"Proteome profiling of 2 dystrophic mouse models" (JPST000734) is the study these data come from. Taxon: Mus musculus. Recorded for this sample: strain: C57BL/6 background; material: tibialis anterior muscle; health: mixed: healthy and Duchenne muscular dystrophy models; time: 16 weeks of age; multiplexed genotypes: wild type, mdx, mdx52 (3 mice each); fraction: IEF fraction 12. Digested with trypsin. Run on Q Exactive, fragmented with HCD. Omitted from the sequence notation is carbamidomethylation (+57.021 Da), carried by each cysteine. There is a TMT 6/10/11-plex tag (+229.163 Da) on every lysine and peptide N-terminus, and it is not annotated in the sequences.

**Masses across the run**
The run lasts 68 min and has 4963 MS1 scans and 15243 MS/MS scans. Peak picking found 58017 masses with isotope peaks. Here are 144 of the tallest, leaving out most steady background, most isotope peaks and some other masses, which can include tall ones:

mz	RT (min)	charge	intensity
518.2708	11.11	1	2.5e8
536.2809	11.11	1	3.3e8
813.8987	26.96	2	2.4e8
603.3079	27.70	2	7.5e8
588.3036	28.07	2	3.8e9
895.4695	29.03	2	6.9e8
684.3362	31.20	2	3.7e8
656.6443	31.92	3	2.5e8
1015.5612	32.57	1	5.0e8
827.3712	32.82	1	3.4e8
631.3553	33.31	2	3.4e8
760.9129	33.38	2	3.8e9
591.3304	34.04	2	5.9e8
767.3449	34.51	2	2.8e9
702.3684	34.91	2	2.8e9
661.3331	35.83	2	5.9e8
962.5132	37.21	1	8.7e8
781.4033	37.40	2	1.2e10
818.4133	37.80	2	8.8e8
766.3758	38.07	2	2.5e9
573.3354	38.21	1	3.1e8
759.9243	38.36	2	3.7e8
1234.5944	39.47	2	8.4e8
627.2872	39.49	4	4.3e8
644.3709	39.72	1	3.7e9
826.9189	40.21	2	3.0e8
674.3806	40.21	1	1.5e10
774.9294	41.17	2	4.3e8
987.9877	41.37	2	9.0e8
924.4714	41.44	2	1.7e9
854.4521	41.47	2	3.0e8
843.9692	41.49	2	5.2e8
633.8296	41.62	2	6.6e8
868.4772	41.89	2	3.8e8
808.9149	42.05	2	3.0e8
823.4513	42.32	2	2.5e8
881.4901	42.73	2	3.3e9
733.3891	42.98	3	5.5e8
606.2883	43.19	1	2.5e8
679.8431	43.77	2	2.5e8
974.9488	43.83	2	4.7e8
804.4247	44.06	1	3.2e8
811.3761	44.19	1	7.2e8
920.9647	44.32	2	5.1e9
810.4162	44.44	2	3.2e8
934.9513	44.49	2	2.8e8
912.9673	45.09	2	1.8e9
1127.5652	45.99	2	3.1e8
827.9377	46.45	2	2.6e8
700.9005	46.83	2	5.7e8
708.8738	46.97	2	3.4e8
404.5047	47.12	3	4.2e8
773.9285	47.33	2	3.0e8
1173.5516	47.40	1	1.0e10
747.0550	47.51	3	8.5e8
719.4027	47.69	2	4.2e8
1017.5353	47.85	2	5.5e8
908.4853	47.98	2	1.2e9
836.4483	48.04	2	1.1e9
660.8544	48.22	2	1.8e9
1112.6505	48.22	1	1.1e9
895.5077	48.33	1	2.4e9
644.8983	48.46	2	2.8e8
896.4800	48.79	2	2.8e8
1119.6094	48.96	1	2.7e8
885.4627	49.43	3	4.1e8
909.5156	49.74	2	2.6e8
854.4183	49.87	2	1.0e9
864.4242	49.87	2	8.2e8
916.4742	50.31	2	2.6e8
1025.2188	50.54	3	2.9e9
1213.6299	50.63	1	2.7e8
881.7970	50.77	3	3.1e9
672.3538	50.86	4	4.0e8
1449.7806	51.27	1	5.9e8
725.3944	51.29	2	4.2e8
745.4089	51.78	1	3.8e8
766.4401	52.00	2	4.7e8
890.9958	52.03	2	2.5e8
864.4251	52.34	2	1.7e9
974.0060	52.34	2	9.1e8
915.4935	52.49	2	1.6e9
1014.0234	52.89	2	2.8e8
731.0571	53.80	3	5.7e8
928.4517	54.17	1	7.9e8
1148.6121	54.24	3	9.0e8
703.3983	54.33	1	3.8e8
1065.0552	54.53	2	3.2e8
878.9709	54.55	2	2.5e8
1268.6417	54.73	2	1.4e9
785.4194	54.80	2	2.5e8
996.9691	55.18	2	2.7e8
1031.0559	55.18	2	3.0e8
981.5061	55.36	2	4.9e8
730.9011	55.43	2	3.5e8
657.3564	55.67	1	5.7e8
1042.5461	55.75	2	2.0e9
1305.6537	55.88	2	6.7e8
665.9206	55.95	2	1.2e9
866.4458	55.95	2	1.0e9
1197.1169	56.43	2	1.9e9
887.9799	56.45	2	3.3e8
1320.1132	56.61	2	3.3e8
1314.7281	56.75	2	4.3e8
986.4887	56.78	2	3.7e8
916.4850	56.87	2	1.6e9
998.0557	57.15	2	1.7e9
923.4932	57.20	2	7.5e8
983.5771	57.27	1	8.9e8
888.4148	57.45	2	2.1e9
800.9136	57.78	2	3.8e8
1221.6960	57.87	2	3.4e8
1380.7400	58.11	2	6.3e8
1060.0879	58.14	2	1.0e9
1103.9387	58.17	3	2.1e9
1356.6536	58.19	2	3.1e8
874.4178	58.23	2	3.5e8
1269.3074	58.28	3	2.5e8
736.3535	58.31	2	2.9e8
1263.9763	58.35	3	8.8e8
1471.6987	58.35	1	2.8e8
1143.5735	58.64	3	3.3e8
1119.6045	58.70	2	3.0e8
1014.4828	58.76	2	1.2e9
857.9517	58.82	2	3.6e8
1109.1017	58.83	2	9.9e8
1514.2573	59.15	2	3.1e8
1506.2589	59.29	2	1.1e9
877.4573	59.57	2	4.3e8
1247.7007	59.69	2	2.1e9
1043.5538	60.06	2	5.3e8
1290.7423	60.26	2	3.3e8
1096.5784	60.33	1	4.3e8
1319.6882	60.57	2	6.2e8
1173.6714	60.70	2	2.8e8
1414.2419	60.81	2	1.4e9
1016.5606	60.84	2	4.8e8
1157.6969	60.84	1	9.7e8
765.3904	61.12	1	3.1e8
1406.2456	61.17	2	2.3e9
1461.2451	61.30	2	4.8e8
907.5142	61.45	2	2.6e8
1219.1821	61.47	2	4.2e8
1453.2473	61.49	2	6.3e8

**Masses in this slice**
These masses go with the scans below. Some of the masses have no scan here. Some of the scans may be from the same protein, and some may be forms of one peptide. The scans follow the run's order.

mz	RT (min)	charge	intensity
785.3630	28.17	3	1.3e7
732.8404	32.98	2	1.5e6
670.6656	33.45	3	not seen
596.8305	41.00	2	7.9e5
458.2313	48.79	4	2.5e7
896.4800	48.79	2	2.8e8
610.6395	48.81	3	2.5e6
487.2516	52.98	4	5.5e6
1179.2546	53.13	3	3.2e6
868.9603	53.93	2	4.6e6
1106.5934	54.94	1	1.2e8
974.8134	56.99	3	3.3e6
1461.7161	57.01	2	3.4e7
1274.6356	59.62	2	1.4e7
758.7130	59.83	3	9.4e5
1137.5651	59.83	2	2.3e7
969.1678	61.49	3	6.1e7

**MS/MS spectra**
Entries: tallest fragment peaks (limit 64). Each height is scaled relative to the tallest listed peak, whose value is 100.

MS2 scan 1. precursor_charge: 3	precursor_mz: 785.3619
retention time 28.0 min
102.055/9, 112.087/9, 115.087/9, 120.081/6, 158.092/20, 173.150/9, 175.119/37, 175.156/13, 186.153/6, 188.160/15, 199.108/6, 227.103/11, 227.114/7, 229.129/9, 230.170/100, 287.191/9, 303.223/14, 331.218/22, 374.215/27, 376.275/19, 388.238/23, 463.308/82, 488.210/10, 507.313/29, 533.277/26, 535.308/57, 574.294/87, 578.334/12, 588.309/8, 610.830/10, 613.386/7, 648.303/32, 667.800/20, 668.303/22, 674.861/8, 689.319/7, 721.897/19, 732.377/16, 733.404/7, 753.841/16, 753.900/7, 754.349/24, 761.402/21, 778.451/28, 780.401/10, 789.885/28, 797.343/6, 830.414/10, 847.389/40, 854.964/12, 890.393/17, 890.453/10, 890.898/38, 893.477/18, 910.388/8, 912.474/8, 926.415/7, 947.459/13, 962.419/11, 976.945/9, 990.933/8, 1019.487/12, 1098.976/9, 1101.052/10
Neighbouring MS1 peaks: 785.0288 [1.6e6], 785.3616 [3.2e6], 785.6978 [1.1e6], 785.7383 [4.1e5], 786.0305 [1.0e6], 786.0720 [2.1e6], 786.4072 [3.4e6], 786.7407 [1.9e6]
Annotation: y(1) +R at 175.119 | y(3) +QA at 374.215 | y(5) +AE at 574.294 | y(6) +D at 689.319 | y(8) +GT at 847.389 | y(9) +D at 962.419 | y(12)++ +SRE at 667.800 | b(1) +T at 331.218 | b(2) +G at 388.238 | b(3) +F at 535.308 | b(5) +PE at 761.402 | b(6) +E at 890.453 | b(7) +E at 1019.487 | b(11)++ at 753.841 | b(14)++ +GTD at 890.393 | y(1)-NH3 at 158.092 | y(2)-NH3 at 229.129 | a(1) at 303.223 | a(3) at 507.313 | a(5) at 733.404 | internal SRED at 488.210 | immonium E at 102.055 | immonium R-NH3 at 112.087 | immonium F at 120.081 | cleaved tag at 230.170 | y(12)++ M+1 at 668.303 | b(11)++ M+1 at 754.349 | b(14)++ M+1 at 890.898
Candidate: TGFPEEESREDGTDAEQAR at M+1
P(correct): 0.90

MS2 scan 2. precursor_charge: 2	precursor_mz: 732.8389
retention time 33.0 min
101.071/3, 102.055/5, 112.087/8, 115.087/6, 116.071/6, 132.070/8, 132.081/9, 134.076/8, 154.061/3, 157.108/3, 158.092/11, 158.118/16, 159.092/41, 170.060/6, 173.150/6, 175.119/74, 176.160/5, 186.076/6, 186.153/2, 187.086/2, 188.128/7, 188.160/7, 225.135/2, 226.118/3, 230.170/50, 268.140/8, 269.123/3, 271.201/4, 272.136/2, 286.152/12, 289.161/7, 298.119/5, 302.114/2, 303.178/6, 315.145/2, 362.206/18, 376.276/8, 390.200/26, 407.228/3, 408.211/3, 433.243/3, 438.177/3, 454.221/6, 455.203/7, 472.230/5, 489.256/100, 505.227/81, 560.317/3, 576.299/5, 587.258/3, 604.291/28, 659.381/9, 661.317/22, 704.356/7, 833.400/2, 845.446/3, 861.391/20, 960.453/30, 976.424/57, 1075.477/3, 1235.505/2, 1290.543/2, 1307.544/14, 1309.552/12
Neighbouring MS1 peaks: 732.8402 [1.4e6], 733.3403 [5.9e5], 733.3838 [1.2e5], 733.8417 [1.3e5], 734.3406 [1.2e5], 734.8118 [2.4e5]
Annotation: y(1) +R at 175.119 | y(2) +Q at 303.178 | y(3) +W at 489.256 | y(8) at 960.453 | y(9) +D at 1075.477 | b(1) +C at 390.200 | b(2) +D at 505.227 | b(3) +V at 604.291 | b(4) +G at 661.317 | b(6) +AE at 861.391 | b(7) +N[+0.9840] at 976.424 | y(1)-H2O at 157.108 | y(1)-NH3 at 158.092 | y(2)-NH3 at 286.152 | y(3)-NH3 at 472.230 | y(4)-NH3 at 587.258 | a(1) at 362.206 | a(3) at 576.299 | a(6) at 833.400 | internal N[+0.9840]W at 302.114 | internal WQ at 315.145 | immonium Q at 101.071 | immonium E at 102.055 | immonium R-NH3 at 112.087 | immonium W at 159.092 | cleaved tag at 230.170
Candidate: CDVGAEN[+0.9840]WQR
P(correct): 0.99

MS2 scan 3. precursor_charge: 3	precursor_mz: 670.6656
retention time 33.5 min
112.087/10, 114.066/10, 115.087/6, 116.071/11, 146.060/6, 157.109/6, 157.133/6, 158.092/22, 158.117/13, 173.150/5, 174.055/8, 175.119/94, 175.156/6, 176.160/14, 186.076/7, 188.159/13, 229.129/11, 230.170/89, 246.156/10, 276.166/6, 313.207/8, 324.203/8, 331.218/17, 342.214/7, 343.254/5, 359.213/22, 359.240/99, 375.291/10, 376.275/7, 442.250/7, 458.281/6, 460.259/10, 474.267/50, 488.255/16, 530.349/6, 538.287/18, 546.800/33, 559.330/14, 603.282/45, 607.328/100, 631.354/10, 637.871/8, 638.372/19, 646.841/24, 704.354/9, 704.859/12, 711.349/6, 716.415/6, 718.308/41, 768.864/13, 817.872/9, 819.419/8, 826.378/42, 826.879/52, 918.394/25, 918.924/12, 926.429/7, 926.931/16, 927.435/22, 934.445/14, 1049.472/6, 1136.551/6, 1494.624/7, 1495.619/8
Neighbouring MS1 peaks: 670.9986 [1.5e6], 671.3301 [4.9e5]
Annotation: y(1) +R at 175.119 | y(2) +A at 246.156 | y(3) +L at 359.240 | y(4) +D at 474.267 | y(8)++ at 646.841 | y(9)++ +D at 704.354 | b(1) +E at 359.213 | b(2) +E at 488.255 | b(3) +D at 603.282 | b(4) +D at 718.308 | b(5)++ +K at 538.287 | b(7)++ +W[+31.9898]Q at 711.349 | b(8)++ +D at 768.864 | b(9)++ +D at 826.378 | y(1)-H2O at 157.109 | y(1)-NH3 at 158.092 | y(2)-NH3 at 229.129 | y(3)-NH3 at 342.214 | y(7)-NH3 at 918.394 | b(9)-NH3++ at 817.872 | a(1) at 331.218 | a(2) at 460.259 | internal DKW[+31.9898]Q at 819.419 | immonium R-NH3 at 112.087 | cleaved tag at 230.170 | y(9)++ M+1 at 704.859 | b(9)++ M+1 at 826.879
Candidate: EEDDKW[+31.9898]QDDLAR
P(correct): 0.85
Other contenders: none of these (confidence 0.15)

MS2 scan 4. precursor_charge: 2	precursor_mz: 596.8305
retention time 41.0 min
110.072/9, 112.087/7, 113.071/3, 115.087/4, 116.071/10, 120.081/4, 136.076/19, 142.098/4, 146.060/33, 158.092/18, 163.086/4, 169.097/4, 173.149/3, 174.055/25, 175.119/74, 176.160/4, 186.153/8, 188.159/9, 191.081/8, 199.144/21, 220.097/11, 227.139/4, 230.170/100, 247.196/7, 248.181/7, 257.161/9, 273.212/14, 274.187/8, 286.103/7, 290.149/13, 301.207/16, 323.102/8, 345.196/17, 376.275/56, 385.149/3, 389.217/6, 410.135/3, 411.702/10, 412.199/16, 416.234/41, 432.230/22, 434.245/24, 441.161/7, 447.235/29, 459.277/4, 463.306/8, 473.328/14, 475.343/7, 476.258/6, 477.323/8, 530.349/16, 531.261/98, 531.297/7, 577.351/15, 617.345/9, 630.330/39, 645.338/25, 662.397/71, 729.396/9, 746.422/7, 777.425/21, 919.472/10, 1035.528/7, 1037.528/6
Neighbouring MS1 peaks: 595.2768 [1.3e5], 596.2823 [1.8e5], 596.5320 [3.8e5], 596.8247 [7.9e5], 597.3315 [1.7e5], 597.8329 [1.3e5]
Annotation: y(1) +R at 175.119 | y(2) +V at 274.187 | y(5) +VVW[+3.9949] at 662.397 | y(6) +D at 777.425 | y(6)++ at 389.217 | b(1) +A at 301.207 | b(2) +D at 416.234 | b(3) +D at 531.261 | b(4) +V at 630.330 | b(5) +V at 729.396 | b(6) +W[+3.9949] at 919.472 | y(1)-NH3 at 158.092 | y(2)-NH3 at 257.161 | y(3)-NH3 at 447.235 | a(1) at 273.212 | internal VV at 199.144 | internal VW[+3.9949] at 290.149 | immonium R-NH3 at 112.087 | cleaved tag at 230.170
Candidate: ADDVVW[+3.9949]VR
P(correct): 0.90

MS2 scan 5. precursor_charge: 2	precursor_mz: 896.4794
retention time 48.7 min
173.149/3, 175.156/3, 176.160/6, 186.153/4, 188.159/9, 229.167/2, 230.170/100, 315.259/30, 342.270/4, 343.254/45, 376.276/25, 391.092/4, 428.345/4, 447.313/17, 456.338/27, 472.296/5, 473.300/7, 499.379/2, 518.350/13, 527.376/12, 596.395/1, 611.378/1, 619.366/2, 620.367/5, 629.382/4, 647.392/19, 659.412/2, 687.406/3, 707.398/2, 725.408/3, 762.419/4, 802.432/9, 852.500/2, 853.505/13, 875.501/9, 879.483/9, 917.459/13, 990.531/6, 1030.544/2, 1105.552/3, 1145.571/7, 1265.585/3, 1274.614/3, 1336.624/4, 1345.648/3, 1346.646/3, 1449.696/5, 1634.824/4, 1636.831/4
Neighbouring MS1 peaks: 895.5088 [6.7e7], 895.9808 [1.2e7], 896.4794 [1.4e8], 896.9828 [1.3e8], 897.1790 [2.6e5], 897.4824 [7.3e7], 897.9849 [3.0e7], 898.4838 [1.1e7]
Annotation: y(1) +K at 376.276 | y(2) +A at 447.313 | y(3) +A at 518.350 | y(4) +E at 647.392 | y(5) +D at 762.419 | y(6) +L at 875.501 | y(7) +D at 990.531 | y(8) +D at 1105.552 | y(9) +C at 1265.585 | y(10) +A at 1336.624 | y(11) +L at 1449.696 | b(1) +I at 343.254 | b(2) +L at 456.338 | b(3) +A at 527.376 | b(4) +C at 687.406 | b(5) +D at 802.432 | b(6) +D at 917.459 | b(7) +L at 1030.544 | b(8) +D at 1145.571 | b(9) +E at 1274.614 | b(10) +A at 1345.648 | y(4)-H2O at 629.382 | a(1) at 315.259 | a(2) at 428.345 | a(3) at 499.379 | a(4) at 659.412 | internal CDD at 391.092 | cleaved tag at 230.170 | b(10) M+1 at 1346.646
Candidate: ILACDDLDEAAK
P(correct): 0.99

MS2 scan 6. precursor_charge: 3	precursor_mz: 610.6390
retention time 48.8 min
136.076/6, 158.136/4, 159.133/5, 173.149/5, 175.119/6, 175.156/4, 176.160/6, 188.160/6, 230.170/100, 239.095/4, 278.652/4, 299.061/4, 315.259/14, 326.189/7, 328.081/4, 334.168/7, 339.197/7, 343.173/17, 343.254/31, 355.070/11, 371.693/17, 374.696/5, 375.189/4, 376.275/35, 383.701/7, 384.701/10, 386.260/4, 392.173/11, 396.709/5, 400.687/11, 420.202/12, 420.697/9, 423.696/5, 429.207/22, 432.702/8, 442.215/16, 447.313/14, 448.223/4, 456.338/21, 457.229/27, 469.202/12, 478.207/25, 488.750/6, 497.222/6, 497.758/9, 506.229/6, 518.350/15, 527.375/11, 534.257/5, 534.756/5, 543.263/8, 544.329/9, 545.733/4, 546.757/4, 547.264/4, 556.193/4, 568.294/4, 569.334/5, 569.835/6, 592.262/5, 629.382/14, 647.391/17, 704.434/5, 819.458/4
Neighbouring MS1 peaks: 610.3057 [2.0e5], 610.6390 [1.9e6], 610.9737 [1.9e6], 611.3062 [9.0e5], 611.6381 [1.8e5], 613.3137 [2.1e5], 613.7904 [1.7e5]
Compared with scan 5, this peptide measures about 37.95 Da heavier. Recurring here: that scan's b(1), b(2), b(3), y(1), y(2) and y(3).
Annotation: y(1) +K at 376.275 | y(2) +A at 447.313 | y(3) +A at 518.350 | y(4)++ +E[+37.9469] at 343.173 | y(5)++ +D at 400.687 | y(6)++ +L at 457.229 | b(1) +I at 343.254 | b(2) +L at 456.338 | b(3) +A at 527.375 | y(4)-H2O++ at 334.168 | y(5)-NH3++ at 392.173 | y(6)-H2O++ at 448.223 | y(7)-NH3++ at 506.229 | a(1) at 315.259 | cleaved tag at 230.170
Candidate: ILACDDLDEAAK + a calcium ion in place of two protons (+37.947 Da) (site open)
P(correct): 0.90

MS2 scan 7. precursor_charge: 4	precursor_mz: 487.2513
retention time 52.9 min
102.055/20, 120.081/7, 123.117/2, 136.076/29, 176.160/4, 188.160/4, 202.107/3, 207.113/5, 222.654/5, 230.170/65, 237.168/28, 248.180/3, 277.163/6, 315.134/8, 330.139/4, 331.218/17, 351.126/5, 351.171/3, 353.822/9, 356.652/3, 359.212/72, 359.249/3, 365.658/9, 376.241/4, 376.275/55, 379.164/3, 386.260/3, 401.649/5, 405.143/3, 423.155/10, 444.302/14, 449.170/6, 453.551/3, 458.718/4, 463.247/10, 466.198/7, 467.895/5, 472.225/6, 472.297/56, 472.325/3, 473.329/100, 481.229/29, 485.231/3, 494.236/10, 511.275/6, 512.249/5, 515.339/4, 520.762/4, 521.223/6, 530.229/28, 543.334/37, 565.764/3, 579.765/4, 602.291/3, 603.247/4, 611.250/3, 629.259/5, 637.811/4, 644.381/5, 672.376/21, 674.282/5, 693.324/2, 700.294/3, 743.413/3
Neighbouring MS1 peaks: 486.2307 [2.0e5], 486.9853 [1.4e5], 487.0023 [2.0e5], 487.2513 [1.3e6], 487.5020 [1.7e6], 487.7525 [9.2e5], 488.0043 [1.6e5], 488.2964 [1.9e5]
Annotation: y(1) +K at 376.275 | y(2) +P at 473.329 | y(2)++ at 237.168 | y(6)++ at 463.247 | y(7)++ +D at 520.762 | y(8)++ +Y at 602.291 | y(9)++ +A at 637.811 | b(1) +E at 359.212 | b(2) +I at 472.297 | b(3) +A at 543.334 | b(4) +E at 672.376 | b(5) +A at 743.413 | y(1)-NH3 at 359.249 | y(7)-NH3++ at 512.249 | y(10)-H2O++ at 693.324 | a(1) at 331.218 | a(2) at 444.302 | a(3) at 515.339 | a(4) at 644.381 | immonium E at 102.055 | immonium Y at 136.076 | cleaved tag at 230.170
Candidate: EIAEAYDVLSDPK + a calcium ion in place of two protons (+37.947 Da) (site open)
P(correct): 0.90

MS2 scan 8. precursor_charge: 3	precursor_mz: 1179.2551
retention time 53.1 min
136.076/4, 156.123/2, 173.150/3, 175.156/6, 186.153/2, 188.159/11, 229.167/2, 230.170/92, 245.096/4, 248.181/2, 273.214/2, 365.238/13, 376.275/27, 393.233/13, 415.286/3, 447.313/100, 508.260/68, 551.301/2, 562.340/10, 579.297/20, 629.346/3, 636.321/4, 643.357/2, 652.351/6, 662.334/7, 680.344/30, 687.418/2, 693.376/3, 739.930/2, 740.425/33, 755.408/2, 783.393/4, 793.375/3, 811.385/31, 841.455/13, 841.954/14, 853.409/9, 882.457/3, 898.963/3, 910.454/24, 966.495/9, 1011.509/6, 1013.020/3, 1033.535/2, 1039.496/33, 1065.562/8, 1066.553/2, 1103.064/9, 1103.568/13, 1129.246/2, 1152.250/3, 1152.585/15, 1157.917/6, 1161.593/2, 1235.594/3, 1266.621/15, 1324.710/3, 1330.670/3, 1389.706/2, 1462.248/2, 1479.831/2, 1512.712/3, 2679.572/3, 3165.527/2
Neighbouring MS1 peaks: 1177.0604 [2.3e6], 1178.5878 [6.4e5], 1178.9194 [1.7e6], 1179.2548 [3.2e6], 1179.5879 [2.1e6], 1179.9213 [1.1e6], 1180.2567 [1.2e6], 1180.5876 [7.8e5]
Annotation: y(1) +K at 376.275 | y(2) +A at 447.313 | y(3) +D at 562.340 | y(4) +M at 693.376 | y(5) +C at 853.409 | y(6) +L at 966.495 | y(7) +V at 1065.562 | y(9) +GK at 1479.831 | y(9)++ at 740.425 | y(11)++ +SD at 841.455 | y(12)++ +D at 898.963 | y(14)++ +VE at 1013.020 | b(1) +Y at 393.233 | b(2) +D at 508.260 | b(3) +A at 579.297 | b(4) +T at 680.344 | b(5) +M at 811.385 | b(6) +V at 910.454 | b(7) +E at 1039.496 | b(8) +I at 1152.585 | b(9) +N at 1266.621 | b(18)++ at 1235.594 | b(4)-H2O at 662.334 | b(5)-H2O at 793.375 | a(1) at 365.238 | a(3) at 551.301 | a(4) at 652.351 | a(5) at 783.393 | a(6) at 882.457 | internal PM[+15.9949] at 245.096 | internal GK at 415.286 | immonium Y at 136.076 | cleaved tag at 230.170 | y(11)++ M+1 at 841.954
Candidate: YDATMVEINPM[+15.9949]VEDSDGKVLCMDAK at M+1
P(correct): 0.85
Other contenders: YDATMVEINP[+15.9949]MVEDSDGKVLCMDAK at M+1 (confidence 0.15)
Same sequence; the site is what is uncertain.

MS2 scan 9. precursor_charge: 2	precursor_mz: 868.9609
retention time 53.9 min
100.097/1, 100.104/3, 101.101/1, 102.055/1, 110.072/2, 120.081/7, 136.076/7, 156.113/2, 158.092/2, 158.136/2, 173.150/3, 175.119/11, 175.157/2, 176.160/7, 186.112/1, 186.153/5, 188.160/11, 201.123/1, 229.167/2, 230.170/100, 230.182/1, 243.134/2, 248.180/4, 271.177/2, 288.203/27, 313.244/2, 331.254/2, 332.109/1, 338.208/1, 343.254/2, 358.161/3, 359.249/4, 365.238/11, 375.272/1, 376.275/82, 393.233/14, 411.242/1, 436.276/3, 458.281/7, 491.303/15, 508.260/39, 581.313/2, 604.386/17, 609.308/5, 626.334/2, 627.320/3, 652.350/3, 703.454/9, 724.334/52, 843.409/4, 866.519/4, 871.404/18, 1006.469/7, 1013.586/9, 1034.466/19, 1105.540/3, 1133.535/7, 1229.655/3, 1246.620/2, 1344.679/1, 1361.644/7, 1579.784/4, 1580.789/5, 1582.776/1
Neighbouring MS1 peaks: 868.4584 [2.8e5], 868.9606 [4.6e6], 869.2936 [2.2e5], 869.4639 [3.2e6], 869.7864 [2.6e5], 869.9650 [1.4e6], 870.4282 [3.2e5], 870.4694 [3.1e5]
Annotation: y(1) +K at 376.275 | y(2) +D at 491.303 | y(3) +L at 604.386 | y(4) +V at 703.454 | y(5) +Y at 866.519 | y(6) +F at 1013.586 | y(8) +TD at 1229.655 | y(9) +D at 1344.679 | b(1) +Y at 393.233 | b(2) +D at 508.260 | b(3) +T at 609.308 | b(4) +D at 724.334 | b(5) +F at 871.404 | b(6) +Y at 1034.466 | b(7) +V at 1133.535 | b(8) +L at 1246.620 | b(9) +D at 1361.644 | y(1)-NH3 at 359.249 | a(1) at 365.238 | a(3) at 581.313 | a(5) at 843.409 | a(6) at 1006.469 | a(7) at 1105.540 | internal DTD at 332.109 | immonium F at 120.081 | immonium Y at 136.076 | cleaved tag at 230.170
Candidate: YDTDFYVLDK
P(correct): 0.99

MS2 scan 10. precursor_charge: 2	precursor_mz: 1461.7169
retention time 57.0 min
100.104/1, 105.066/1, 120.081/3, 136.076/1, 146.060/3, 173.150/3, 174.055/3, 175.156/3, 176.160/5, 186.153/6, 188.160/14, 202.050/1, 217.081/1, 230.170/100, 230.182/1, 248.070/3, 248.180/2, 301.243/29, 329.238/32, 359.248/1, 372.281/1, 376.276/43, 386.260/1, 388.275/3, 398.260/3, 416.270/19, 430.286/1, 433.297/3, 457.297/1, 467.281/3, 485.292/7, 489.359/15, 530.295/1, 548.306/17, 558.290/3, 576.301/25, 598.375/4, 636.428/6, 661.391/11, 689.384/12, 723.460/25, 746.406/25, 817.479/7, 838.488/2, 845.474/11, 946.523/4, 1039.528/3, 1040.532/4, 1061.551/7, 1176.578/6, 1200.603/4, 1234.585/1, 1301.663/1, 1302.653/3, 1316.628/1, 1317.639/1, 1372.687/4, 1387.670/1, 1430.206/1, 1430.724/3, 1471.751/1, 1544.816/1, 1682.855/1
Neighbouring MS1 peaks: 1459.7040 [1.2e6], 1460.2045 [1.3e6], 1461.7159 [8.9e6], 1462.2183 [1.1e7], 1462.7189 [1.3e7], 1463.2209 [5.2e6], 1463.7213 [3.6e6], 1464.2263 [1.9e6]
Annotation: y(1) +K at 376.276 | y(2) +L at 489.359 | y(3) +F at 636.428 | y(4) +S at 723.460 | y(5) +D at 838.488 | y(8) +GSW[+31.9898] at 1200.603 | y(9) +T at 1301.663 | y(10) +A at 1372.687 | y(11) +V at 1471.751 | b(1) +V at 329.238 | b(2) +S at 416.270 | b(3) +C at 576.301 | b(4) +L at 689.384 | b(5) +G at 746.406 | b(6) +V at 845.474 | b(7) +T at 946.523 | b(8) +D at 1061.551 | b(9) +D at 1176.578 | y(1)-NH3 at 359.248 | y(6)-NH3 at 1039.528 | y(14)-CH4SO at 1682.855 | b(2)-H2O at 398.260 | b(3)-H2O at 558.290 | b(11)-CH4SO at 1316.628 | b(12)-CH4SO at 1387.670 | a(1) at 301.243 | a(2) at 388.275 | a(3) at 548.306 | a(4) at 661.391 | a(6) at 817.479 | internal TD at 217.081 | internal SC at 248.070 | immonium F at 120.081 | cleaved tag at 230.170 | b(11)-CH4SO M+1 at 1317.639
Candidate: VSCLGVTDDGM[+15.9949]AVATGSW[+31.9898]DSFLK
P(correct): 0.90

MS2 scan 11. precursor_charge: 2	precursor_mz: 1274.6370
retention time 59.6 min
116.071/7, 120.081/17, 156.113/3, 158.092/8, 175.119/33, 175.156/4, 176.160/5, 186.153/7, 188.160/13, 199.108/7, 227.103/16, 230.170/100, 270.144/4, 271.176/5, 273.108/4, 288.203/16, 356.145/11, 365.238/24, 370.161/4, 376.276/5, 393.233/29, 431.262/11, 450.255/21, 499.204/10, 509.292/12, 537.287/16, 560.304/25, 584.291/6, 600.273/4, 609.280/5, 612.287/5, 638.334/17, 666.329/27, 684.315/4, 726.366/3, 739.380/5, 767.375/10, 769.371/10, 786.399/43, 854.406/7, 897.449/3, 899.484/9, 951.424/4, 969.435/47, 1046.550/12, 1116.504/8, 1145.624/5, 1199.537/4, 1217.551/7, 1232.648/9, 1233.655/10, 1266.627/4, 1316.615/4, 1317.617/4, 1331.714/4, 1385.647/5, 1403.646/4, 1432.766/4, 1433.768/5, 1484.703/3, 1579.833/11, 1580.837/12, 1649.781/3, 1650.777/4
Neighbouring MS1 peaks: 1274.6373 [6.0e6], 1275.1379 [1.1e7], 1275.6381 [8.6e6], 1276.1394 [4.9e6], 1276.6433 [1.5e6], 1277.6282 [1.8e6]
Annotation: y(1) +R at 175.119 | y(2) +L at 288.203 | y(3) +E[+14.0157] at 431.262 | y(4) +E at 560.304 | y(6) +PE at 786.399 | y(7) +I at 899.484 | y(8) +F at 1046.550 | y(9) +V at 1145.624 | y(10) +S at 1232.648 | y(11) +V at 1331.714 | y(12) +T at 1432.766 | y(13) +F at 1579.833 | b(1) +Y at 393.233 | b(2) +G at 450.255 | b(3) +S at 537.287 | b(4) +E at 666.329 | b(5) +T at 767.375 | b(6) +S at 854.406 | b(7) +D at 969.435 | b(8) +F at 1116.504 | b(9) +T at 1217.551 | b(10) +V at 1316.615 | b(11) +S at 1403.646 | b(13) +VF at 1649.781 | y(1)-NH3 at 158.092 | y(2)-NH3 at 271.176 | y(6)-NH3 at 769.371 | b(7)-H2O at 951.424 | b(9)-H2O at 1199.537 | b(11)-H2O at 1385.647 | b(12)-H2O at 1484.703 | a(1) at 365.238 | a(3) at 509.292 | a(4) at 638.334 | a(5) at 739.380 | internal PE-CO at 199.108 | internal PE at 227.103 | internal EE[+14.0157] at 273.108 | internal PEE at 356.145 | internal PEEE[+14.0157] at 499.204 | internal PEEE[+14.0157]L at 612.287 | immonium F at 120.081 | cleaved tag at 230.170 | y(10) M+1 at 1233.655 | b(10) M+1 at 1317.617 | y(12) M+1 at 1433.768 | y(13) M+1 at 1580.837 | b(13) M+1 at 1650.777
Candidate: YGSETSDFTVSVFIPEEE[+14.0157]LR
P(correct): 0.85
Other contenders: none of these (confidence 0.15)

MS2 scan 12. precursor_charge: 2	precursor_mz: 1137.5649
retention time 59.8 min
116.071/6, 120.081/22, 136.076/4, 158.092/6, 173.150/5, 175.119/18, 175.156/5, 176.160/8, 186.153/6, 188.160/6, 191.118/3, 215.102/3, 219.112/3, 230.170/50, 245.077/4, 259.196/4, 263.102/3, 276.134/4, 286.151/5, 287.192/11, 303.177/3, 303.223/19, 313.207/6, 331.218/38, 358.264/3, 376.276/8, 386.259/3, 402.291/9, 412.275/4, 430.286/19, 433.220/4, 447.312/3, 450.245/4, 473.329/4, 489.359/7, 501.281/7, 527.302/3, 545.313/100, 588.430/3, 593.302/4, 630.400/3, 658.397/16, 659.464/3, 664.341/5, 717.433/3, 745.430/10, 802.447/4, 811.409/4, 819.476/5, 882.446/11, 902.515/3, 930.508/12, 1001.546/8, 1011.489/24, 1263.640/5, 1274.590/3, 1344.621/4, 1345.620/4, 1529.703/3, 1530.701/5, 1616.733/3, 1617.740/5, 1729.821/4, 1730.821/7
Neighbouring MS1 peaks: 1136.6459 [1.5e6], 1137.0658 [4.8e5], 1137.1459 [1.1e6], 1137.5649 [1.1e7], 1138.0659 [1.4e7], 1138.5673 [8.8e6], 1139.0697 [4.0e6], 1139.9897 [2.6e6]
Annotation: y(1) +R at 175.119 | y(2) +Q at 303.177 | y(3) +F at 450.245 | y(4) +E[+14.0157] at 593.302 | y(5) +A at 664.341 | y(6) +F at 811.409 | y(7) +A at 882.446 | y(8) +E at 1011.489 | y(11) +AFD at 1344.621 | y(13) +GQ at 1529.703 | y(14) +S at 1616.733 | y(15) +L at 1729.821 | b(1) +T at 331.218 | b(2) +V at 430.286 | b(3) +D at 545.313 | b(4) +L at 658.397 | b(5) +S at 745.430 | b(6) +G at 802.447 | b(7) +Q at 930.508 | b(8) +A at 1001.546 | b(10) +FD at 1263.640 | y(1)-NH3 at 158.092 | y(2)-NH3 at 286.151 | y(3)-NH3 at 433.220 | b(2)-H2O at 412.275 | b(3)-H2O at 527.302 | a(1) at 303.223 | a(2) at 402.291 | a(4) at 630.400 | a(5) at 717.433 | a(7) at 902.515 | internal AF-CO at 191.118 | internal VD at 215.102 | internal AF at 219.112 | internal DE at 245.077 | internal FD at 263.102 | internal FQ at 276.134 | immonium F at 120.081 | cleaved tag at 230.170 | y(11) M+1 at 1345.620 | y(13) M+1 at 1530.701 | y(14) M+1 at 1617.740 | y(15) M+1 at 1730.821
Candidate: TVDLSGQAFDEAFAE[+14.0157]FQR
P(correct): 0.90

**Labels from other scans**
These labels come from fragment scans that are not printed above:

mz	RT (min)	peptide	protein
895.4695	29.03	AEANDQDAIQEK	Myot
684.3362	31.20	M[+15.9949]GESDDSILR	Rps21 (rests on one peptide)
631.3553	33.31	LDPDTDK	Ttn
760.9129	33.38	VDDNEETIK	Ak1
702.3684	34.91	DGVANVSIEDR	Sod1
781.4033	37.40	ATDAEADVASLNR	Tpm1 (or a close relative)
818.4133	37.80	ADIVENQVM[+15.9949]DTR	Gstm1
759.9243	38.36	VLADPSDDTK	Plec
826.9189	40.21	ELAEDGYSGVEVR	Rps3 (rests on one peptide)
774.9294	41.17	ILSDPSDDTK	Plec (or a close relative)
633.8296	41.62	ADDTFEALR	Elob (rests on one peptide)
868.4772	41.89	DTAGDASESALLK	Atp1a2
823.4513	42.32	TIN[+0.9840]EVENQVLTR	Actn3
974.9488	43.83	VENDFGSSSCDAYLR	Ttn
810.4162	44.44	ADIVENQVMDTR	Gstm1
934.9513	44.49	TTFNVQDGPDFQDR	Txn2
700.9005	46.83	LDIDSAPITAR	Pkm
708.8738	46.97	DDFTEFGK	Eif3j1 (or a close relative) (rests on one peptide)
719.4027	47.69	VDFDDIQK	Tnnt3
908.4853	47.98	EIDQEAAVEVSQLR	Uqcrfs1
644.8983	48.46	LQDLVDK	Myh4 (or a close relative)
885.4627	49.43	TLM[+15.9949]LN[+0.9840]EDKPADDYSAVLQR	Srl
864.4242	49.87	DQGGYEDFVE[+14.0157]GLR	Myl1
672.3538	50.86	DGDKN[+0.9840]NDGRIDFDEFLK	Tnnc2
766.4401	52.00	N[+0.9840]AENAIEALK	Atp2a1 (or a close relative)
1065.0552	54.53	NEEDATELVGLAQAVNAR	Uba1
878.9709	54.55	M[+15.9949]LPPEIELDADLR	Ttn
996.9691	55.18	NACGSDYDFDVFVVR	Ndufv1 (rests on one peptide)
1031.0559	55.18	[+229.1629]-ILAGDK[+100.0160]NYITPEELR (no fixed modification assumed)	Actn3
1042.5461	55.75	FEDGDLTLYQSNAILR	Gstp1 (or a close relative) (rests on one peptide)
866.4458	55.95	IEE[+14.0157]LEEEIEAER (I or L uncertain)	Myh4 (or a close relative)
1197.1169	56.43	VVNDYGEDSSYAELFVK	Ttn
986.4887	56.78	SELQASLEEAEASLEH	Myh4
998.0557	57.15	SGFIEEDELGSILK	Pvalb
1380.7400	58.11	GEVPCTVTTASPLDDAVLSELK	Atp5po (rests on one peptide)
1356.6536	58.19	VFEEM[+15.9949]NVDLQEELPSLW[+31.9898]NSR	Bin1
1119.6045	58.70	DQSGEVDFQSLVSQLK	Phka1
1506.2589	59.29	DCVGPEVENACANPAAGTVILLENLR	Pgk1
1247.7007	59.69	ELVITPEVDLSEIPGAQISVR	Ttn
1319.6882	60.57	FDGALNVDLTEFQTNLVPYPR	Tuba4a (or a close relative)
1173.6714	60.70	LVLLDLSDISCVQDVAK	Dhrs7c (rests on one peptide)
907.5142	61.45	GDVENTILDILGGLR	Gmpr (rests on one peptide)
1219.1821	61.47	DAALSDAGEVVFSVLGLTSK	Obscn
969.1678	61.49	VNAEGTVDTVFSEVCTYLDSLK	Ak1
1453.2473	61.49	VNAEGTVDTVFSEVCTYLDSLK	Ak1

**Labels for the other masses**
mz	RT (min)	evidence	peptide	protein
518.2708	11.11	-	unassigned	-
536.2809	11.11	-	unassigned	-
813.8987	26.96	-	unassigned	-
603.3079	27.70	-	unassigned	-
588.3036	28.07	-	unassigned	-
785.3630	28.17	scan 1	TGFPEEESREDGTDAEQAR at M+1	Mia3
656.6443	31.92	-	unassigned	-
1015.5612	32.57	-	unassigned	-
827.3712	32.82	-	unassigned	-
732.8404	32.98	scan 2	CDVGAEN[+0.9840]WQR	Myom1
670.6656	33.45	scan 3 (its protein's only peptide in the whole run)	EEDDKW[+31.9898]QDDLAR	Limch1 (rests on one peptide)
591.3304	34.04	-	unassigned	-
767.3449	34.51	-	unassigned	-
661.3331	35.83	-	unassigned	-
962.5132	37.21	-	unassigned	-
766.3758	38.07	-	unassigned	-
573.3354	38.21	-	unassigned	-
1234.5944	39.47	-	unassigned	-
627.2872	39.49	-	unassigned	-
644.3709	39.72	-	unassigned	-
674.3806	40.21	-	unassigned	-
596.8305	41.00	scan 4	ADDVVW[+3.9949]VR	Dars1
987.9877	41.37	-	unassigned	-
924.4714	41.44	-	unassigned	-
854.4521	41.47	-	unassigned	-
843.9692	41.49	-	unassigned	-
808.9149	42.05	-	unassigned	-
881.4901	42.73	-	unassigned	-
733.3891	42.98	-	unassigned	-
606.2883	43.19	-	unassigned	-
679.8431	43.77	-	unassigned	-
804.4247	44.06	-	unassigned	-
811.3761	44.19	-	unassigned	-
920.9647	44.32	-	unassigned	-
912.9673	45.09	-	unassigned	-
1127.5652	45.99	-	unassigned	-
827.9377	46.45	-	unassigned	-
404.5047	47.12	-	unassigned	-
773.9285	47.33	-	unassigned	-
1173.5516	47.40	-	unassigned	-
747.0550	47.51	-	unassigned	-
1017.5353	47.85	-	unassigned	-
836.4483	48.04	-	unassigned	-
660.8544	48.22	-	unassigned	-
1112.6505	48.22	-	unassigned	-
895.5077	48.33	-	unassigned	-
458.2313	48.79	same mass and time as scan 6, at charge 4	ILACDDLDEAAK, carrying a calcium ion in place of two protons (+37.947 Da) at an undetermined site	Sucla2
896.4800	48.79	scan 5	ILACDDLDEAAK	Sucla2
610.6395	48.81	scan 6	ILACDDLDEAAK and a calcium ion in place of two protons (+37.947 Da), position not fixed by the fragments	Sucla2
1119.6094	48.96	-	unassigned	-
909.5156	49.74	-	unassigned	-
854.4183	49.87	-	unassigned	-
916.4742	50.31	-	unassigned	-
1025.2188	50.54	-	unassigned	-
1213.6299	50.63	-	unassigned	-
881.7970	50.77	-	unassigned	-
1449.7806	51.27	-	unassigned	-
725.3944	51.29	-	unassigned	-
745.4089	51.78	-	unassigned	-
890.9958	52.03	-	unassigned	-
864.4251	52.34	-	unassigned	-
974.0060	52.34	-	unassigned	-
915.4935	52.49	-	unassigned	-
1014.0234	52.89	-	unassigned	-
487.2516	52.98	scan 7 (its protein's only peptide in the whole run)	EIAEAYDVLSDPK + a calcium ion in place of two protons (+37.947 Da) (site open)	Dnajb5 (rests on one peptide)
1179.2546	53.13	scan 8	YDATMVEINPM[+15.9949]VEDSDGKVLCMDAK at M+1 (site uncertain)	Sucla2
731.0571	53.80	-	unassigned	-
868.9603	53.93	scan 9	YDTDFYVLDK	Dars1
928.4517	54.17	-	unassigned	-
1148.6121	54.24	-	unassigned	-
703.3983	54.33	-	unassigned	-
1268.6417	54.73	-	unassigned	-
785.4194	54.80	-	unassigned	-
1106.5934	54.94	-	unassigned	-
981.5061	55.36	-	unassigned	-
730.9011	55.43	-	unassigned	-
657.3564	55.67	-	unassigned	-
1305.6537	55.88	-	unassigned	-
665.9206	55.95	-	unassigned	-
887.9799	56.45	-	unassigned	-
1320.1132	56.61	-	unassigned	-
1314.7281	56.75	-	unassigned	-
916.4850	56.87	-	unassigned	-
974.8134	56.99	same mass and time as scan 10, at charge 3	VSCLGVTDDGM[+15.9949]AVATGSW[+31.9898]DSFLK	Gnb1 (or a close relative)
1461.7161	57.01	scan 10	VSCLGVTDDGM[+15.9949]AVATGSW[+31.9898]DSFLK	Gnb1 (or a close relative)
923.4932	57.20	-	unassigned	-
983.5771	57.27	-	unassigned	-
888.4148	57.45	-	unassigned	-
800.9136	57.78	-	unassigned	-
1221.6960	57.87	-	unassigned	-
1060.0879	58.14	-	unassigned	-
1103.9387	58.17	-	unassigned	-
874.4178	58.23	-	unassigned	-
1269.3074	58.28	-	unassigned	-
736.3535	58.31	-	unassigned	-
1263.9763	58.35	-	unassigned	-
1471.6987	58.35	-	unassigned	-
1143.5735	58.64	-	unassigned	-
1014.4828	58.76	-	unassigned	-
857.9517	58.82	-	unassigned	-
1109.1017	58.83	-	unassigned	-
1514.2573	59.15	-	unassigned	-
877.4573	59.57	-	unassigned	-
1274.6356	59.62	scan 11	YGSETSDFTVSVFIPEEE[+14.0157]LR	Myom1
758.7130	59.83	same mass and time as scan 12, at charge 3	TVDLSGQAFDEAFAE[+14.0157]FQR	Myom1
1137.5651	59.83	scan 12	TVDLSGQAFDEAFAE[+14.0157]FQR	Myom1
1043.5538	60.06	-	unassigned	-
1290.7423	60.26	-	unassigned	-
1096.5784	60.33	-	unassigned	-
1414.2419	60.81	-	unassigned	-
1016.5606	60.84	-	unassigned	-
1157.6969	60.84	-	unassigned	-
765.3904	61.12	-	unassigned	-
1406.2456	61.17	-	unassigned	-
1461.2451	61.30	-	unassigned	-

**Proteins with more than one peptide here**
- Scans 2, 11 and 12: 3 peptides of Myomesin-1 (Myom1, Q62234). These scans cover residues 656-665, 1525-1542 and 1634-1653 of its 1667 residues.
- Scans 4 and 9: 2 peptides of Aspartate--tRNA ligase, cytoplasmic (Dars1, Q922B2). These scans cover residues 56-63 and 384-393 of its 501 residues.
- Scans 5, 6 and 8: 2 peptides of Succinate--CoA ligase [ADP-forming] subunit beta, mitochondrial (Sucla2, Q9Z2I9). These scans cover residues 250-274 and 427-438 of its 463 residues.